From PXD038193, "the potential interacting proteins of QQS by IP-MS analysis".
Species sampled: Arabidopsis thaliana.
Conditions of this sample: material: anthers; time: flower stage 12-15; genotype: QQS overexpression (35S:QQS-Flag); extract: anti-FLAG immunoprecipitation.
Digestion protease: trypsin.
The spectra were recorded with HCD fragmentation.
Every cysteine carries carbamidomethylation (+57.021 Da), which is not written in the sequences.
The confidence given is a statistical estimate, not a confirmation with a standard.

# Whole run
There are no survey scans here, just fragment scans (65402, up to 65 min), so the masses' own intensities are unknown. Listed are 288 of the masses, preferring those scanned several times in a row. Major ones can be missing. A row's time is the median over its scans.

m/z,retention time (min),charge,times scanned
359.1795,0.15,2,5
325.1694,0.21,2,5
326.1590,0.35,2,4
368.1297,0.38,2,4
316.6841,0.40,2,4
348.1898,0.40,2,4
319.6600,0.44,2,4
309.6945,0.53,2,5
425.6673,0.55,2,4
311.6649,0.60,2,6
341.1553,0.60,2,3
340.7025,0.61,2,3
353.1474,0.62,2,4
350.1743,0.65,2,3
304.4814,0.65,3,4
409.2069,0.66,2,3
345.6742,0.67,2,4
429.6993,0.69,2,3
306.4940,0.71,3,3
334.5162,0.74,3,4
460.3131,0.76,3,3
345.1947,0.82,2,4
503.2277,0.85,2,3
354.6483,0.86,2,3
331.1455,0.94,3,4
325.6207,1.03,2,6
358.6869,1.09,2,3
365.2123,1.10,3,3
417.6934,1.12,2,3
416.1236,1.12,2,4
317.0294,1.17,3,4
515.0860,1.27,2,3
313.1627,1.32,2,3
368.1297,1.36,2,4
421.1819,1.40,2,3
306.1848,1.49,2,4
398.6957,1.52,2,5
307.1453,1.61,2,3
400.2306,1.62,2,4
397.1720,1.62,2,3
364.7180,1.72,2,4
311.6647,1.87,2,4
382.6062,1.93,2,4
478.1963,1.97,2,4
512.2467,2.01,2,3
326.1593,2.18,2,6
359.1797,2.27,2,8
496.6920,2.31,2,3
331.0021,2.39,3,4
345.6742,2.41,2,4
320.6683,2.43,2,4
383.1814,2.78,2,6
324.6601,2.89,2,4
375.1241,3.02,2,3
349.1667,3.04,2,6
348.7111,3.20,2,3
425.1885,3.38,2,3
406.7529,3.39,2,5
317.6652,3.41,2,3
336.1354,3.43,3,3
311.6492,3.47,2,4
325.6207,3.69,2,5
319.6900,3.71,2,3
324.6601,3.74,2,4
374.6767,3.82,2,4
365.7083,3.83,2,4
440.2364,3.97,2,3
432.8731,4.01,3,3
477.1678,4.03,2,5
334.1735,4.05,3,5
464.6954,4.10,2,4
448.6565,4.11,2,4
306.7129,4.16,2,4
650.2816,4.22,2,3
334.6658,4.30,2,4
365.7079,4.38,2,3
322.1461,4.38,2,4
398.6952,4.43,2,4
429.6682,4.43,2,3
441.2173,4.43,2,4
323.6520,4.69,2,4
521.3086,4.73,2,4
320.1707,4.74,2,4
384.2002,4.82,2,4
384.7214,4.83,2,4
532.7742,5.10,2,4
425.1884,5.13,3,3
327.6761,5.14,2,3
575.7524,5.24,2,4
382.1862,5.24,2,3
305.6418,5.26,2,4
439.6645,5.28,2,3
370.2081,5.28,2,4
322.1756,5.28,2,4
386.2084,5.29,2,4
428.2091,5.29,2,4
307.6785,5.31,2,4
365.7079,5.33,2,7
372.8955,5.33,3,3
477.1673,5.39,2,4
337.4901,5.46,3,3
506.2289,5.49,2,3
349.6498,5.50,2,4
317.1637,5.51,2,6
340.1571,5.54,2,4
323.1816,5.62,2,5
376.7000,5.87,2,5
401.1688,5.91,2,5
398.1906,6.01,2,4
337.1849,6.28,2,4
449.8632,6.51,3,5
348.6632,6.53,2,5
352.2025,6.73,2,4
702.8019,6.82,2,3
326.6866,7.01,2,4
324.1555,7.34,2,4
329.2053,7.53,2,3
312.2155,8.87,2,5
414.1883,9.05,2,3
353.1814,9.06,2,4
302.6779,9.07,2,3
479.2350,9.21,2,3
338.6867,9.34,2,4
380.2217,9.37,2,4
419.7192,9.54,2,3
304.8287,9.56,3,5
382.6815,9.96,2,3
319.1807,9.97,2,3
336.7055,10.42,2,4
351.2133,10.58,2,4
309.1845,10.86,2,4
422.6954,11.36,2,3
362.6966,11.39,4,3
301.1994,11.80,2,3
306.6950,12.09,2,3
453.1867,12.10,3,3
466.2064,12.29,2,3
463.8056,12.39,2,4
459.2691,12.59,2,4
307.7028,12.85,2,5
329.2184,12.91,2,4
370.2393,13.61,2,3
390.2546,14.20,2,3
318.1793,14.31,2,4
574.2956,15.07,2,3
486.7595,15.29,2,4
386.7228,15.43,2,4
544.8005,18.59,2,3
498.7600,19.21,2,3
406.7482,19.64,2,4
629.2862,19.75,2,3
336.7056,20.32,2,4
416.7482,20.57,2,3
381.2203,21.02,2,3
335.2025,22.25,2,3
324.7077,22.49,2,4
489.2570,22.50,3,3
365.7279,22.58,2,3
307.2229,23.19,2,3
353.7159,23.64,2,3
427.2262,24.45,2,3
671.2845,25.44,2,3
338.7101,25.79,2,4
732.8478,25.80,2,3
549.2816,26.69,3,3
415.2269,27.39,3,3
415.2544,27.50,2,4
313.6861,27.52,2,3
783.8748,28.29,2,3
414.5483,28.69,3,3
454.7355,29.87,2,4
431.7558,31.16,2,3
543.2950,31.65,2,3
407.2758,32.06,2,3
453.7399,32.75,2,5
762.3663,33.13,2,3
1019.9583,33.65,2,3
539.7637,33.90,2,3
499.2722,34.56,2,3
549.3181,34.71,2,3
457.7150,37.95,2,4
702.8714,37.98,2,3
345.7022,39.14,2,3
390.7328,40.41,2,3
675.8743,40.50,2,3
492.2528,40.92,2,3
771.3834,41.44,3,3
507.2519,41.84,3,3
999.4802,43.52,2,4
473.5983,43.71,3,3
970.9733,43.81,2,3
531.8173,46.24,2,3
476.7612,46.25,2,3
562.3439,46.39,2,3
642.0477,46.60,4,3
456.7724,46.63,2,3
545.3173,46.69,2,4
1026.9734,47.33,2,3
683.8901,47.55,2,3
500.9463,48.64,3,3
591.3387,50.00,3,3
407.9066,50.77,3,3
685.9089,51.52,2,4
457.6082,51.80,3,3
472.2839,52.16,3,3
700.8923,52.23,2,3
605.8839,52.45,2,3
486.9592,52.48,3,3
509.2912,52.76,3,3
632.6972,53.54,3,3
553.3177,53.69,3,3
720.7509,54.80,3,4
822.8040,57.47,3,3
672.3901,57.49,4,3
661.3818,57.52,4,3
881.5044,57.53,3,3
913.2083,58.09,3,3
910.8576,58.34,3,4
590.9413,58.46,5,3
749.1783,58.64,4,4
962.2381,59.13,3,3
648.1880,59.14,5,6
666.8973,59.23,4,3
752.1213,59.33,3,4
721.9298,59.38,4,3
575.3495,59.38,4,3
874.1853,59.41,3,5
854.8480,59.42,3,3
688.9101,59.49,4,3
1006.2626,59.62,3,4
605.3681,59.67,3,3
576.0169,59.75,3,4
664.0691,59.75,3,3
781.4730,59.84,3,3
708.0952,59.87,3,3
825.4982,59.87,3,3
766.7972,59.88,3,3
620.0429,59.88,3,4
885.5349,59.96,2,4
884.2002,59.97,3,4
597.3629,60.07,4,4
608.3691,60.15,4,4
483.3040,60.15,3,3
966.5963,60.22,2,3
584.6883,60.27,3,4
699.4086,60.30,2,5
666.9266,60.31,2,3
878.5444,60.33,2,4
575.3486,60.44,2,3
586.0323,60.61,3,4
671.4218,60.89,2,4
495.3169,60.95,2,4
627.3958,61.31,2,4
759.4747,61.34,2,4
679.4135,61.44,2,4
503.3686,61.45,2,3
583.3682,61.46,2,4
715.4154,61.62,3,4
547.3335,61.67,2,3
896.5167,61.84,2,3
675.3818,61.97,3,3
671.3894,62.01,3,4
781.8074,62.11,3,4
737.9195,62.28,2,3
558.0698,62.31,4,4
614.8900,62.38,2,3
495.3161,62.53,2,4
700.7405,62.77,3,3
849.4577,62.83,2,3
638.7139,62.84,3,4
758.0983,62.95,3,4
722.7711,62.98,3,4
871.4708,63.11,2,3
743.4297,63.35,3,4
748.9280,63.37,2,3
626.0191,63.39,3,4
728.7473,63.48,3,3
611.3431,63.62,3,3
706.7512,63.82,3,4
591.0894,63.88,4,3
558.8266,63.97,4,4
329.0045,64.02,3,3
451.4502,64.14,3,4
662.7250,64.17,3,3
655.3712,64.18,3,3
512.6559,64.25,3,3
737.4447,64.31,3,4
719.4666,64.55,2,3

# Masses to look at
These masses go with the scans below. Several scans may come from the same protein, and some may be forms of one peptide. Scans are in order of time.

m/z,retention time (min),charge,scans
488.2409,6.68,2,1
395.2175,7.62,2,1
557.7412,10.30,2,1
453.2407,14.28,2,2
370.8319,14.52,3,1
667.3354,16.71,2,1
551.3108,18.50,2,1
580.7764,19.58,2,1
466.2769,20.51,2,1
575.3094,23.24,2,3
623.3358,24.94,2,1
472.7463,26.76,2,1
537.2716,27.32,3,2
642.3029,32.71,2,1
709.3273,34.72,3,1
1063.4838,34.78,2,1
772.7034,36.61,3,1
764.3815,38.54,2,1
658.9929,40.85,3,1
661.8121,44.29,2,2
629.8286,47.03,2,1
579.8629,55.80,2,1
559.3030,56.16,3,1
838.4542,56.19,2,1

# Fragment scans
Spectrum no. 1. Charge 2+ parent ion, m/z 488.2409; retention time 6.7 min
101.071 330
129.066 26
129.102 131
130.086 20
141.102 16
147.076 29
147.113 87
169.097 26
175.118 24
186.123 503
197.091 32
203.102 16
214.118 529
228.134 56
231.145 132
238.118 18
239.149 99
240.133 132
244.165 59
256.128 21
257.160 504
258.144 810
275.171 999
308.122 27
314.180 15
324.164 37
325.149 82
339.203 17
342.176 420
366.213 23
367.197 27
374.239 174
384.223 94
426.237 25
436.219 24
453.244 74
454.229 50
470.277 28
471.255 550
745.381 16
Ions assigned: none
Proposed peptides: none found

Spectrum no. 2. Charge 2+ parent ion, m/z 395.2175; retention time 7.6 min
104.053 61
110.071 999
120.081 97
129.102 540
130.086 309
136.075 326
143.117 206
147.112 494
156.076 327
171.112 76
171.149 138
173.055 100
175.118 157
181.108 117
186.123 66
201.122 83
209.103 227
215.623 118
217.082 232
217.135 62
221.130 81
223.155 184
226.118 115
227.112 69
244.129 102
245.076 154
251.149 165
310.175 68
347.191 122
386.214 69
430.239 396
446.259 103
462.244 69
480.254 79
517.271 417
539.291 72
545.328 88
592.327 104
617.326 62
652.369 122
Ions assigned:
- y1+ +K, 147.112
- y2+ +Y, 310.175
- y6+, 652.369
- b2+ +HA, 209.103
- b5+ +LGT, 480.254
- y1-H2O+, 129.102
- y1-NH3+, 130.086
- b5-H2O+, 462.244
- a2+, 181.108
- precursor-H2O++, 386.214
- immonium H, 110.071
- immonium Y, 136.075
Proposed peptides:
1) HALGTYK - confident, 99%
Protein: Vacuolar-processing enzyme gamma-isozyme (At4g32940, Q39119)

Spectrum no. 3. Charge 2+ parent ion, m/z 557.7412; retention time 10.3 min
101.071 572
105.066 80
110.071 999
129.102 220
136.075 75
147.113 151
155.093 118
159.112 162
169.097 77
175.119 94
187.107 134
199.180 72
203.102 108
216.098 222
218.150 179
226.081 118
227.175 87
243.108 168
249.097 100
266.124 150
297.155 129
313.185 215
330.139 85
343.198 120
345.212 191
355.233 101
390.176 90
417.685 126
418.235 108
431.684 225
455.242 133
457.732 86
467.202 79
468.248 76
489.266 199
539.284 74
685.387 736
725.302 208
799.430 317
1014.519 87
Ions assigned:
- y3+ +HAY, 390.176
- b2+ +HQ, 266.124
- b6+, 725.302
- b7++ +H, 431.684
- b8++ +A, 467.202
- b2-NH3+, 249.097
- immonium Q, 101.071
- immonium H, 110.071
- immonium Y, 136.075
Proposed peptides:
1) HQADICHAY - tentative, 60%
Protein: Vacuolar-processing enzyme gamma-isozyme (At4g32940, Q39119) (or a close relative), if the peptide is right

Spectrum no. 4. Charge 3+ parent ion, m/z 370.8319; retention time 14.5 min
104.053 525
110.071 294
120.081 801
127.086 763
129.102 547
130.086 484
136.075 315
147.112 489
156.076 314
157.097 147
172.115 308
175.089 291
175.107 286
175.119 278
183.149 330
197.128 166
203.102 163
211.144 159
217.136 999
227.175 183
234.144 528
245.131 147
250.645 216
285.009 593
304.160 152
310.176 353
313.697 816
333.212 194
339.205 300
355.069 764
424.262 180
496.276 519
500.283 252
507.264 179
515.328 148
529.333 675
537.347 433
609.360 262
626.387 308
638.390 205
Ions assigned: none
Proposed peptides: unknown

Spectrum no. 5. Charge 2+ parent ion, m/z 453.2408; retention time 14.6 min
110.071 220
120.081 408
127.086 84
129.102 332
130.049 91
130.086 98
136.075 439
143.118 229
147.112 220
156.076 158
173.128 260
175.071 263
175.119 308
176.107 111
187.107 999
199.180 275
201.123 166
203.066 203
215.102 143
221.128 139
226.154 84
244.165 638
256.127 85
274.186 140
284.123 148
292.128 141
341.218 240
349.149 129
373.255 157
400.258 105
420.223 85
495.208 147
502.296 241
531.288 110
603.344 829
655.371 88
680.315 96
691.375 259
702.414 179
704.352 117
Ions assigned:
- y1+ +K, 147.112
- y2+ +P, 244.165
- y4+ +GV, 400.258
- y6+ +YQ, 691.375
- b2+ +DV, 215.102
- y1-H2O+, 129.102
- y1-NH3+, 130.086
- y2-H2O+, 226.154
- a2+, 187.107
- int. YQG, 349.149
- immonium Y, 136.075
Proposed peptides:
1) DVYQGVPK - fairly confident, 95%
Protein: Vacuolar-processing enzyme gamma-isozyme (At4g32940, Q39119)

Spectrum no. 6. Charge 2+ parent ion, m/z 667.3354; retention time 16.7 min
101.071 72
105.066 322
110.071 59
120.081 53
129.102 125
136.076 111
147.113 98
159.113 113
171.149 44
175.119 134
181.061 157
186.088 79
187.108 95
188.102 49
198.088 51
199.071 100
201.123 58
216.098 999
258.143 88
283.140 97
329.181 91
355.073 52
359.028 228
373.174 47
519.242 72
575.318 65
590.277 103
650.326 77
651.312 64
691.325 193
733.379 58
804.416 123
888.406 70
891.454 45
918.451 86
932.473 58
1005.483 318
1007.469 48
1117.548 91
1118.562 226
Ions assigned:
- y1+ +K, 147.113
- y4+ +QED, 519.242
- y5+ +A, 590.277
- y6+ +T, 691.325
- y7+ +L, 804.416
- y8+ +N, 918.451
- y9+ +S, 1005.483
- y10+ +I, 1118.562
- b2+ +SQ, 216.098
- b3+ +I, 329.181
- y1-H2O+, 129.102
- y3-H2O+, 373.174
- b2-H2O+, 198.088
- b2-NH3+, 199.071
- a2+, 188.102
- int. IS, 201.123
- immonium Q, 101.071
Proposed peptides:
1) SQISNLTAQEDK - confident, 99%
Protein: Inositol-tetrakisphosphate 1-kinase 1 (ITPK1, Q9SBA5)

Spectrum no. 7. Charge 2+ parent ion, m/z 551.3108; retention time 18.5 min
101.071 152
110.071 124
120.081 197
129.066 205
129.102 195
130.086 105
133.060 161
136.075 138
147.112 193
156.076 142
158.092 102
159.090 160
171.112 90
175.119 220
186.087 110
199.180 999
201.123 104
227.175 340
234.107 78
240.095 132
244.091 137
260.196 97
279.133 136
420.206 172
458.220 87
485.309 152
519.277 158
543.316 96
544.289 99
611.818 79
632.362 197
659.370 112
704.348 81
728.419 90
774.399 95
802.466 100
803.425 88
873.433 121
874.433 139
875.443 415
Ions assigned:
- y1+ +K, 147.112
- y2+ +L, 260.196
- y4+ +PQ, 485.309
- y6+ +SS, 659.370
- y7+ +D, 774.399
- y8+ +T, 875.443
- b2+ +IL, 227.175
- y1-H2O+, 129.102
- y1-NH3+, 130.086
- a2+, 199.180
- immonium Q, 101.071
Proposed peptides:
1) ILTDSSPQLK - confident, 99%
Protein: Uncharacterized aarF domain-containing protein kinase At1g71810, chloroplastic (At1g71810, Q94BU1)

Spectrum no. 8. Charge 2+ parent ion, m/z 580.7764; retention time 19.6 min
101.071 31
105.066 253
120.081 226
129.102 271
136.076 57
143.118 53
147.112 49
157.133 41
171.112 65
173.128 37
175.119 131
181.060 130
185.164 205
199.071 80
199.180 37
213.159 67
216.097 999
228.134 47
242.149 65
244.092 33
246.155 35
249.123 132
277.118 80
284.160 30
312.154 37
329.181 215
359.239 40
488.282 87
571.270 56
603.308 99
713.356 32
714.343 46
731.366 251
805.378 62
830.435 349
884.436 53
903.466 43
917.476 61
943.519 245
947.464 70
Ions assigned:
- y1+ +K, 147.112
- y5+, 571.270
- y8+ +EAI, 884.436
- b2+ +FE, 277.118
- y1-H2O+, 129.102
- a2+, 249.123
- immonium F, 120.081
- immonium Y, 136.076
Proposed peptides:
1) FEEAISSYSK - fairly confident, 90%
Protein: Zinc finger (C3HC4-type RING finger) family protein (IAP1, F4ICB5)
Apparently also in the isolation window: SQIVQDELAR (2+), giving y1+ 175.119, b2+ 216.097, y2+ 246.155, b3+ 329.181, y3+ 359.239, y4+ 488.282, y5+ 603.308, y6+ 731.366, y7+ 830.435, y8+ 943.519

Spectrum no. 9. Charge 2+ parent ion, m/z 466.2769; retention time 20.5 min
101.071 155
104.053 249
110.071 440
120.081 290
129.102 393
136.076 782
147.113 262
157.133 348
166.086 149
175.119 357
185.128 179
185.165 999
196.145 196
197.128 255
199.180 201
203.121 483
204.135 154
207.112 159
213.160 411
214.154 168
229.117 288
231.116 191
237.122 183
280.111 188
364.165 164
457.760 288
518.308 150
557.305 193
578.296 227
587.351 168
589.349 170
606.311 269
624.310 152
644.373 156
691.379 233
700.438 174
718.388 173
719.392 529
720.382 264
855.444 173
Ions assigned:
- y1+ +K, 147.113
- y6+, 606.311
- y7+ +I, 719.392
- b2+ +VI, 213.160
- y1-H2O+, 129.102
- a2+, 185.165
- precursor-NH3++, 457.760
Proposed peptides:
1) VIIGSSDLK - fairly confident, 90%
Protein: DEAD-box ATP-dependent RNA helicase 20 (RH20, Q9C718)

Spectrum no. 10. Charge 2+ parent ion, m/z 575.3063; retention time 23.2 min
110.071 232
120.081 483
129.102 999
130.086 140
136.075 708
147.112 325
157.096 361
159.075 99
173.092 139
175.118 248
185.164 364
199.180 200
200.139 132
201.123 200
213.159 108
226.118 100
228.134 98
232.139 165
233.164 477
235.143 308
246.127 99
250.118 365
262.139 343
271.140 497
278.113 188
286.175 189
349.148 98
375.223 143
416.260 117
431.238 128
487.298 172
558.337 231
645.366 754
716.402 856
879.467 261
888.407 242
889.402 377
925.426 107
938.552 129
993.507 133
Ions assigned:
- y1+ +R, 175.118
- y4+ +AGI, 416.260
- y5+ +A, 487.298
- y6+ +A, 558.337
- y7+ +S, 645.366
- y8+ +A, 716.402
- y9+ +Y, 879.467
- y10+ +N, 993.507
- b2+ +GV, 157.096
- b3+ +N, 271.140
- a2+, 129.102
- int. AS, 159.075
- int. NY-CO, 250.118
- int. NY, 278.113
- int. NYA, 349.148
- immonium Y, 136.075
Proposed peptides:
1) GVNYASAAAGIR - confident, 99%
Protein: GDSL esterase/lipase At4g18970 (At4g18970, Q93YW8) (or a close relative)

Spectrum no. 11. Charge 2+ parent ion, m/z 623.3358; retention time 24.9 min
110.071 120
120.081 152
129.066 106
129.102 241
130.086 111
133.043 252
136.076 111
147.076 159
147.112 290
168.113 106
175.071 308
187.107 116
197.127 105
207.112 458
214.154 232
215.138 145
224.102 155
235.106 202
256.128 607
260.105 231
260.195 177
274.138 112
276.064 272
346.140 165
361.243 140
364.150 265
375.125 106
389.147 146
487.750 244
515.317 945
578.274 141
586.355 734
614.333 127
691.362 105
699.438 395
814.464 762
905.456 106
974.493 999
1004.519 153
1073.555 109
Ions assigned:
- y1+ +K, 147.112
- y5+, 578.274
- y6+ +I, 691.362
- y8+ +DV, 905.456
- y9+ +V, 1004.519
- y1-H2O+, 129.102
- y1-NH3+, 130.086
- a2+, 214.154
- precursor-H2O++, 614.333
Proposed peptides:
1) QIVDVISESQK - fairly confident, 90%
Protein: DEAD-box ATP-dependent RNA helicase 20 (RH20, Q9C718)
Apparently also in the isolation window: SSVCDIAPTGLK (2+), giving b2+ 175.071, y2+ 260.195, b3+ 274.138, y5+ 515.317, y6+ 586.355, y7+ 699.438, y8+ 814.464, y9+ 974.493

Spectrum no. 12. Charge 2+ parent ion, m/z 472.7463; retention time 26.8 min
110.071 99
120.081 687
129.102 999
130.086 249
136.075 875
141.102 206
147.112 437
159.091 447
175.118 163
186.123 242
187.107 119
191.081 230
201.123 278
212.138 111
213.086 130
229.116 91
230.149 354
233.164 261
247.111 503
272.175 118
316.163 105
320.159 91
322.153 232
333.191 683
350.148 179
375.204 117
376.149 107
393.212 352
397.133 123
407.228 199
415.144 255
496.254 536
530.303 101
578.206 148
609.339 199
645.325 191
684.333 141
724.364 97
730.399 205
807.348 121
Ions assigned:
- y1+ +K, 147.112
- y3+ +PY, 407.228
- y5+ +YN, 684.333
- y1-H2O+, 129.102
- y1-NH3+, 130.086
- a2+, 233.164
- immonium F, 120.081
- immonium Y, 136.075
Proposed peptides:
1) FLYNPYK - tentative, 55%
Protein: DEAD-box ATP-dependent RNA helicase 20 (RH20, Q9C718), if the peptide is right

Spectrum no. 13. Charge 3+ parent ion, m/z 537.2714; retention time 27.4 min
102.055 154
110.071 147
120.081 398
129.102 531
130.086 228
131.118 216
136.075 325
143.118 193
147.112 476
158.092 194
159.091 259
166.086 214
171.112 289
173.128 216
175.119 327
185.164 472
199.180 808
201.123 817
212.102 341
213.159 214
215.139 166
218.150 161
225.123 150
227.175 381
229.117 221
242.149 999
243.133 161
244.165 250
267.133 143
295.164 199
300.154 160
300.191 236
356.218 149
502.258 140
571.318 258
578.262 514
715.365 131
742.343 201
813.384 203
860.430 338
Ions assigned:
- y1+ +K, 147.112
- y2+ +A, 218.150
- y7+, 742.343
- y8+ +A, 813.384
- y11++ +PNM, 578.262
- b2+ +LL, 227.175
- b3+ +E, 356.218
- y1-H2O+, 129.102
- y1-NH3+, 130.086
- y2-NH3+, 201.123
- a2+, 199.180
- immonium E, 102.055
- immonium H, 110.071
Proposed peptides:
1) LLEVPNMAANSHDAK - confident, 99%
Protein: Eukaryotic translation initiation factor 3 subunit C (TIF3C1, O49160)

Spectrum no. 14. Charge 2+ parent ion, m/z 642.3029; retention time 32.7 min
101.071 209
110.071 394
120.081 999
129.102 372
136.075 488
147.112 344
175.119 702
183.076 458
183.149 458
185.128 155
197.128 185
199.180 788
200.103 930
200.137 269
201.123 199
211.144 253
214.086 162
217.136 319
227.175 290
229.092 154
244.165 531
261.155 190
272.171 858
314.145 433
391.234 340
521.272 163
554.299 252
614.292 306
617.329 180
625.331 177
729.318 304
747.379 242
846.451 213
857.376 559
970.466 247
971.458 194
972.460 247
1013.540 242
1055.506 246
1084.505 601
Ions assigned:
- y1+ +R, 175.119
- y4+ +YFE, 614.292
- y5+ +D, 729.318
- y6+ +Q, 857.376
- y7+ +I, 970.466
- y8+ +N, 1084.505
- b2+ +AQ, 200.103
- b3+ +N, 314.145
- b2-NH3+, 183.076
- immonium Q, 101.071
- immonium F, 120.081
- immonium Y, 136.075
Proposed peptides:
1) AQNIQDYFER - confident, 99%
Protein: Eukaryotic translation initiation factor 3 subunit C (TIF3C1, O49160)

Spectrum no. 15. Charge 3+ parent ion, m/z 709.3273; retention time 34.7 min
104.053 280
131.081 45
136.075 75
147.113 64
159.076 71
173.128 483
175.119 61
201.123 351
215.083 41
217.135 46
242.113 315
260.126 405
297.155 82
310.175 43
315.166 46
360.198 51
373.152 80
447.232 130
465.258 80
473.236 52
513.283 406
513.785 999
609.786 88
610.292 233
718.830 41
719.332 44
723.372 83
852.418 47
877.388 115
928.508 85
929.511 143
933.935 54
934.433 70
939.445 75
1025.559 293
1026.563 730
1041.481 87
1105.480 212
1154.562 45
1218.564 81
Ions assigned:
- y1+ +R, 175.119
- y3+ +GQ, 360.198
- y4+ +S, 447.232
- y5+ +Y, 610.292
- y6+ +L, 723.372
- y7+ +E, 852.418
- y8+ +S, 939.445
- y12++, 718.830
- y15++ +TES, 877.388
- y16++ +I, 933.935
- immonium M, 104.053
- immonium Y, 136.075
- y12++ isotope, 719.332
- y16++ isotope, 934.433
Proposed peptides:
1) AGMITESHSCLSELYSGQR - confident, 99%
Protein: Eukaryotic translation initiation factor 3 subunit C (TIF3C1, O49160)

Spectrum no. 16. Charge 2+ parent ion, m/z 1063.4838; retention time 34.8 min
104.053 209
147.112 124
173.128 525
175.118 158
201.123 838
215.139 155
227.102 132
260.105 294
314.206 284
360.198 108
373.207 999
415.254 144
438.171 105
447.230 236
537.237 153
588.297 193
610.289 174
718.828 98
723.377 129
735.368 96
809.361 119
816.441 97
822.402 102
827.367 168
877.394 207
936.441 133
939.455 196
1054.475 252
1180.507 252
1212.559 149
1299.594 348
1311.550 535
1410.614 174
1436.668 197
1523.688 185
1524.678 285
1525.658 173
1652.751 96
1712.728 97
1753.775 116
The same neutral mass as scan 15, at another charge and at about the same time. Recurring here: that scan's y1+, y3+, y4+, y5+, y6+, y8+, y12++ and y15++.
Ions assigned:
- y1+ +R, 175.118
- y3+ +GQ, 360.198
- y4+ +S, 447.230
- y5+ +Y, 610.289
- y6+ +L, 723.377
- y8+ +SE, 939.455
- y10+ +CL, 1212.559
- y11+ +S, 1299.594
- y12+ +H, 1436.668
- y12++, 718.828
- y13+ +S, 1523.688
- y15+ +TE, 1753.775
- y15++, 877.394
- b3+ +AGM, 260.105
- b8+, 827.367
- b8-H2O+, 809.361
- precursor-H2O++, 1054.475
- immonium M, 104.053
Proposed peptides:
1) AGMITESHSCLSELYSGQR - confident, 99%
Protein: Eukaryotic translation initiation factor 3 subunit C (TIF3C1, O49160)

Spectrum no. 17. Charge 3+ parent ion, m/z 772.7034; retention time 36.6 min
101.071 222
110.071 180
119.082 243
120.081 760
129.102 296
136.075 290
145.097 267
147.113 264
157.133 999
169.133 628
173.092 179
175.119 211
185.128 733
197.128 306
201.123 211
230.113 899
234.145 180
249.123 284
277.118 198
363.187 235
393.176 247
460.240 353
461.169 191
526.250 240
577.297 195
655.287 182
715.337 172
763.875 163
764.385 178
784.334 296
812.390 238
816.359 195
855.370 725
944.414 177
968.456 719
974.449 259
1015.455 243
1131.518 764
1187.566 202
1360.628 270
Ions assigned:
- y1+ +R, 175.119
- y7+, 816.359
- y8+ +Q, 944.414
- y9+ +A, 1015.455
- b7+, 812.390
- b10+ +LFD, 1187.566
- immonium Q, 101.071
- immonium H, 110.071
- immonium F, 120.081
Proposed peptides:
1) RDPTNVELFDIAQSNSEHSR at M+1 - fairly confident, 90%
Apparently also in the isolation window: AITQYLAEEYSEK (2+), giving y1+ 147.113, b2+ 185.128, y3+ 363.187, y4+ 526.250, b5+ 577.297, y6+ 784.334, y7+ 855.370, y8+ 968.456, y9+ 1131.518, y11+ 1360.628

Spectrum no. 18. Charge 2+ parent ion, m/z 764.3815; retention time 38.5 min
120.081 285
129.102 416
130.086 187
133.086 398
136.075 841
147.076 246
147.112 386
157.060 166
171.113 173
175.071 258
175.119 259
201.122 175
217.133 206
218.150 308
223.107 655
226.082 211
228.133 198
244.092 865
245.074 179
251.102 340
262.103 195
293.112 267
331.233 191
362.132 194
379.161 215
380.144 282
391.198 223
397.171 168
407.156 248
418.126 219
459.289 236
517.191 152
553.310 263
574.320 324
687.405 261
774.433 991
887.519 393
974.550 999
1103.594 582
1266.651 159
Ions assigned:
- y1+ +K, 147.112
- y2+ +A, 218.150
- y3+ +L, 331.233
- y4+ +Q, 459.289
- y5+ +D, 574.320
- y6+ +L, 687.405
- y7+ +S, 774.433
- y8+ +L, 887.519
- y9+ +S, 974.550
- y10+ +E, 1103.594
- y11+ +Y, 1266.651
- b2+ +SS, 175.071
- b3+ +S, 262.103
- y1-H2O+, 129.102
- y1-NH3+, 130.086
- y2-NH3+, 201.122
- b2-H2O+, 157.060
- b3-H2O+, 244.092
- b4-H2O+, 407.156
- a2+, 147.076
- int. SY-CO, 223.107
- int. SY, 251.102
- int. YE, 293.112
- int. SYE-H2O, 362.132
- int. SYE, 380.144
- immonium Y, 136.075
Proposed peptides:
1) SSSYESLSLDQLAK - confident, 99%
Protein: Eukaryotic translation initiation factor 3 subunit C (TIF3C1, O49160)

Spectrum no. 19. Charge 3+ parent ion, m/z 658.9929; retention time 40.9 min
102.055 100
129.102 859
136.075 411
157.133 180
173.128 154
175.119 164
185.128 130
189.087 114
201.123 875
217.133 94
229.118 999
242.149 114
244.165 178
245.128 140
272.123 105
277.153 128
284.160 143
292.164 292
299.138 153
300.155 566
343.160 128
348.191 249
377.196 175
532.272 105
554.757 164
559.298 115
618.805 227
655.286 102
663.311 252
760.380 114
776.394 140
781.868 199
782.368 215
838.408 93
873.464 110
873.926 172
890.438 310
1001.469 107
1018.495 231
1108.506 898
Ions assigned:
- y1+ +R, 175.119
- y3+ +AM, 377.196
- y5+ +YD, 655.286
- y9+, 1108.506
- y9++, 554.757
- y10++ +K, 618.805
- y12++ +YY, 781.868
- y13++ +I, 838.408
- y14++ +A, 873.926
- b2+ +VE, 229.118
- b3+ +A, 300.155
- a2+, 201.123
- int. AI-CO, 157.133
- int. AI, 185.128
- int. IY, 277.153
- int. YK, 292.164
- int. AIY, 348.191
- immonium E, 102.055
- immonium Y, 136.075
- y12++ isotope, 782.368
Proposed peptides:
1) VEAIYYKPQEVYDAMR - confident, 99%
Protein: Eukaryotic translation initiation factor 3 subunit C (TIF3C1, O49160)

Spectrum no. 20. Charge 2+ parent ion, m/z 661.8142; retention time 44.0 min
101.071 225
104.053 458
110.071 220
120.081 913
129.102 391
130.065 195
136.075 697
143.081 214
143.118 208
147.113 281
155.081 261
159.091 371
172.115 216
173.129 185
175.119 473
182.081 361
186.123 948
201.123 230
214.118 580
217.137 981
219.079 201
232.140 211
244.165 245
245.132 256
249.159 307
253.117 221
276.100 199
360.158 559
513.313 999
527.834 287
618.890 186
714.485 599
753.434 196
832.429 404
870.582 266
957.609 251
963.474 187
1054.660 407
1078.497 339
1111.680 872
Ions assigned:
- y1+ +R, 175.119
- y4+ +PQI, 513.313
- y7+ +GFD, 832.429
- y8+ +M, 963.474
- y9+ +D, 1078.497
- b2+ +ML, 245.132
- b3+ +D, 360.158
- a2+, 217.137
- immonium Q, 101.071
- immonium M, 104.053
- immonium F, 120.081
Proposed peptides:
1) MLDMGFDPQIR - confident, 99%
Protein: DEAD-box ATP-dependent RNA helicase 20 (RH20, Q9C718)

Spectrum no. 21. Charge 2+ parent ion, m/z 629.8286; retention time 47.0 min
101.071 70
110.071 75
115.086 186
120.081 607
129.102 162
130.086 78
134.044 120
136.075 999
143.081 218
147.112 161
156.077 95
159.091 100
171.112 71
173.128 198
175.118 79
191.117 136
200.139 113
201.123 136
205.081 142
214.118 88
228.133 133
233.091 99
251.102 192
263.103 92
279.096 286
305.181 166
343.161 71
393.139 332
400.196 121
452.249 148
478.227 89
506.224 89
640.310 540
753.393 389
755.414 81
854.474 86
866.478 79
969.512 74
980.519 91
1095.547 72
Ions assigned:
- y1+ +K, 147.112
- y7+, 854.474
- b2+ +AA, 143.081
- y1-H2O+, 129.102
- y1-NH3+, 130.086
- a2+, 115.086
- int. DVQ, 343.161
- immonium Q, 101.071
- immonium F, 120.081
- immonium Y, 136.075
Proposed peptides:
1) AAFDVQYGLFK - confident, 99%
Protein: HECT-type E3 ubiquitin transferase (AT9943_LOCUS11284, A0A7G2EM98)
Apparently also in the isolation window: YDNLIGMFGTK (2+), giving b2+ 279.096, y3+ 305.181, b3+ 393.139, y4+ 452.249, b4+ 506.224, y6+ 640.310, y7+ 753.393, y8+ 866.478, y9+ 980.519, y10+ 1095.547

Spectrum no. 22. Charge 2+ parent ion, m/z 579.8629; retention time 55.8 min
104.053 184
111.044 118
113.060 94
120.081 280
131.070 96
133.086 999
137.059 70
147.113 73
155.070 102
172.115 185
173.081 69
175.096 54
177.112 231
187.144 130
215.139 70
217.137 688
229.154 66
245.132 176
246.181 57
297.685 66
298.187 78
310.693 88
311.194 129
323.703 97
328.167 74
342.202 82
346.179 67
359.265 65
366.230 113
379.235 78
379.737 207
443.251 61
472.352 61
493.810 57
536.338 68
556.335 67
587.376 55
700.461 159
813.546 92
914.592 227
Ions assigned:
- y1+ +K, 147.113
- y2+ +V, 246.181
- y3+ +L, 359.265
- y4+ +I, 472.352
- y5+ +D, 587.376
- y6+ +L, 700.461
- y7+ +I, 813.546
- y8+ +T, 914.592
- b2+ +ML, 245.132
- b3+ +T, 346.179
- y2-NH3+, 229.154
- b3-H2O+, 328.167
- a2+, 217.137
- int. ILD, 342.202
- int. TILD, 443.251
- immonium M, 104.053
Proposed peptides:
1) MLTILDILVK - confident, 99%
Protein: Eukaryotic translation initiation factor 3 subunit C (TIF3C1, O49160)

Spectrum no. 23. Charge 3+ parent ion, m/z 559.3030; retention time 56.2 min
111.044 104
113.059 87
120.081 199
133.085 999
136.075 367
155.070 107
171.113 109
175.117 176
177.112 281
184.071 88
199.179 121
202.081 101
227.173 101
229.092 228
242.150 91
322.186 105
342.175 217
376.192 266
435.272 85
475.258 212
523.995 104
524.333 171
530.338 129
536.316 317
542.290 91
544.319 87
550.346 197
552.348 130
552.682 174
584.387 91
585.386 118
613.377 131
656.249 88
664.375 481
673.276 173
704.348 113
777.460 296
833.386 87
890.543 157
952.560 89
Ions assigned:
- y1+ +R, 175.117
- y2+ +F, 322.186
- y3+ +I, 435.272
- y4+ +T, 536.316
- y5+ +Q, 664.375
- y6+ +I, 777.460
- y7+ +L, 890.543
- b2+ +SN, 202.081
- b7+, 673.276
- b2-H2O+, 184.071
- b7-NH3+, 656.249
- immonium F, 120.081
Proposed peptides:
1) SNEEAAAILIQTIFR - confident, 99%
Protein: Protein IQ-DOMAIN 2 (IQD2, Q93ZH7)

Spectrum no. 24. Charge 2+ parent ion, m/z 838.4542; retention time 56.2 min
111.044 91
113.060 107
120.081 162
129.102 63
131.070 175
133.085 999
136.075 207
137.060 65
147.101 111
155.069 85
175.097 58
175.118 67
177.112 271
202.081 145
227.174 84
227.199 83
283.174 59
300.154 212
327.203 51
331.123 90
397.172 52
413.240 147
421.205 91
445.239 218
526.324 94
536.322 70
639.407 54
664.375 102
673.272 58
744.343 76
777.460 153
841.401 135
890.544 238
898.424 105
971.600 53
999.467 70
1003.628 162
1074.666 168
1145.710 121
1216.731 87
Same neutral mass as scan 23, in a different charge state and at about the same time. Shared peaks include scan 23's b2+, b7+, y1+, y4+, y5+, y6+ and y7+.
Ions assigned:
- y1+ +R, 175.118
- y4+ +TIF, 536.322
- y5+ +Q, 664.375
- y6+ +I, 777.460
- y7+ +L, 890.544
- y8+ +I, 1003.628
- y9+ +A, 1074.666
- y10+ +A, 1145.710
- y11+ +A, 1216.731
- b2+ +SN, 202.081
- b3+ +E, 331.123
- b7+, 673.272
- int. AAAI, 327.203
- immonium F, 120.081
Proposed peptides:
1) SNEEAAAILIQTIFR - confident, 99%
Protein: Protein IQ-DOMAIN 2 (IQD2, Q93ZH7)

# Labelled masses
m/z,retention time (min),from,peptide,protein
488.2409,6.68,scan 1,unlabelled,-
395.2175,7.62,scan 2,HALGTYK,At4g32940
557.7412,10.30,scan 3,HQADICHAY (uncertain),"At4g32940 (or a close relative), if the peptide is right"
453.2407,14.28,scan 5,DVYQGVPK,At4g32940
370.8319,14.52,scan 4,unlabelled,-
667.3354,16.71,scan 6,SQISNLTAQEDK,ITPK1
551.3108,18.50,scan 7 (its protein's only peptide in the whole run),ILTDSSPQLK,At1g71810 (rests on one peptide)
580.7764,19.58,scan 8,FEEAISSYSK,IAP1
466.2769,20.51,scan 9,VIIGSSDLK,RH20
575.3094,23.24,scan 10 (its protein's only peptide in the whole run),GVNYASAAAGIR,At4g18970 (or a close relative) (rests on one peptide)
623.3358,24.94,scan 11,QIVDVISESQK,RH20
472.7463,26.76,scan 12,FLYNPYK (uncertain),"RH20, if the peptide is right"
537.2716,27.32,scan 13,LLEVPNMAANSHDAK,TIF3C1
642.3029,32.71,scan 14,AQNIQDYFER,TIF3C1
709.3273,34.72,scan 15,AGMITESHSCLSELYSGQR,TIF3C1
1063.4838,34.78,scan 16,AGMITESHSCLSELYSGQR,TIF3C1
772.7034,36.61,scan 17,RDPTNVELFDIAQSNSEHSR at M+1,-
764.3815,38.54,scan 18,SSSYESLSLDQLAK,TIF3C1
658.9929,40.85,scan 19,VEAIYYKPQEVYDAMR,TIF3C1
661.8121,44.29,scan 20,MLDMGFDPQIR,RH20
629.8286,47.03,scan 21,AAFDVQYGLFK,HECT-type E3 ubiquitin transferase (A0A7G2EM98)
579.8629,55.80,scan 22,MLTILDILVK,TIF3C1
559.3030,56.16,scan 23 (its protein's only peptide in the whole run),SNEEAAAILIQTIFR,IQD2 (rests on one peptide)
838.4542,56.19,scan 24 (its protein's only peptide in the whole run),SNEEAAAILIQTIFR,IQD2 (rests on one peptide)

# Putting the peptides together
- Scans 2 and 5: 2 peptides of Vacuolar-processing enzyme gamma-isozyme (At4g32940, Q39119). These scans cover residues 124-131 and 204-210 of its 494 residues. Scan 3 may belong here too.
- Scans 9, 11 and 20: 3 peptides of DEAD-box ATP-dependent RNA helicase 20 (RH20, Q9C718). These scans cover residues 258-268, 305-313 and 320-330 of its 501 residues. Scan 12 may belong here too.
- Scans 13, 14, 15, 16, 18, 19 and 22: 6 peptides of Eukaryotic translation initiation factor 3 subunit C (TIF3C1, O49160). These scans cover residues 314-323, 395-404, 419-434, 554-572, 623-637 and 723-736 of its 900 residues.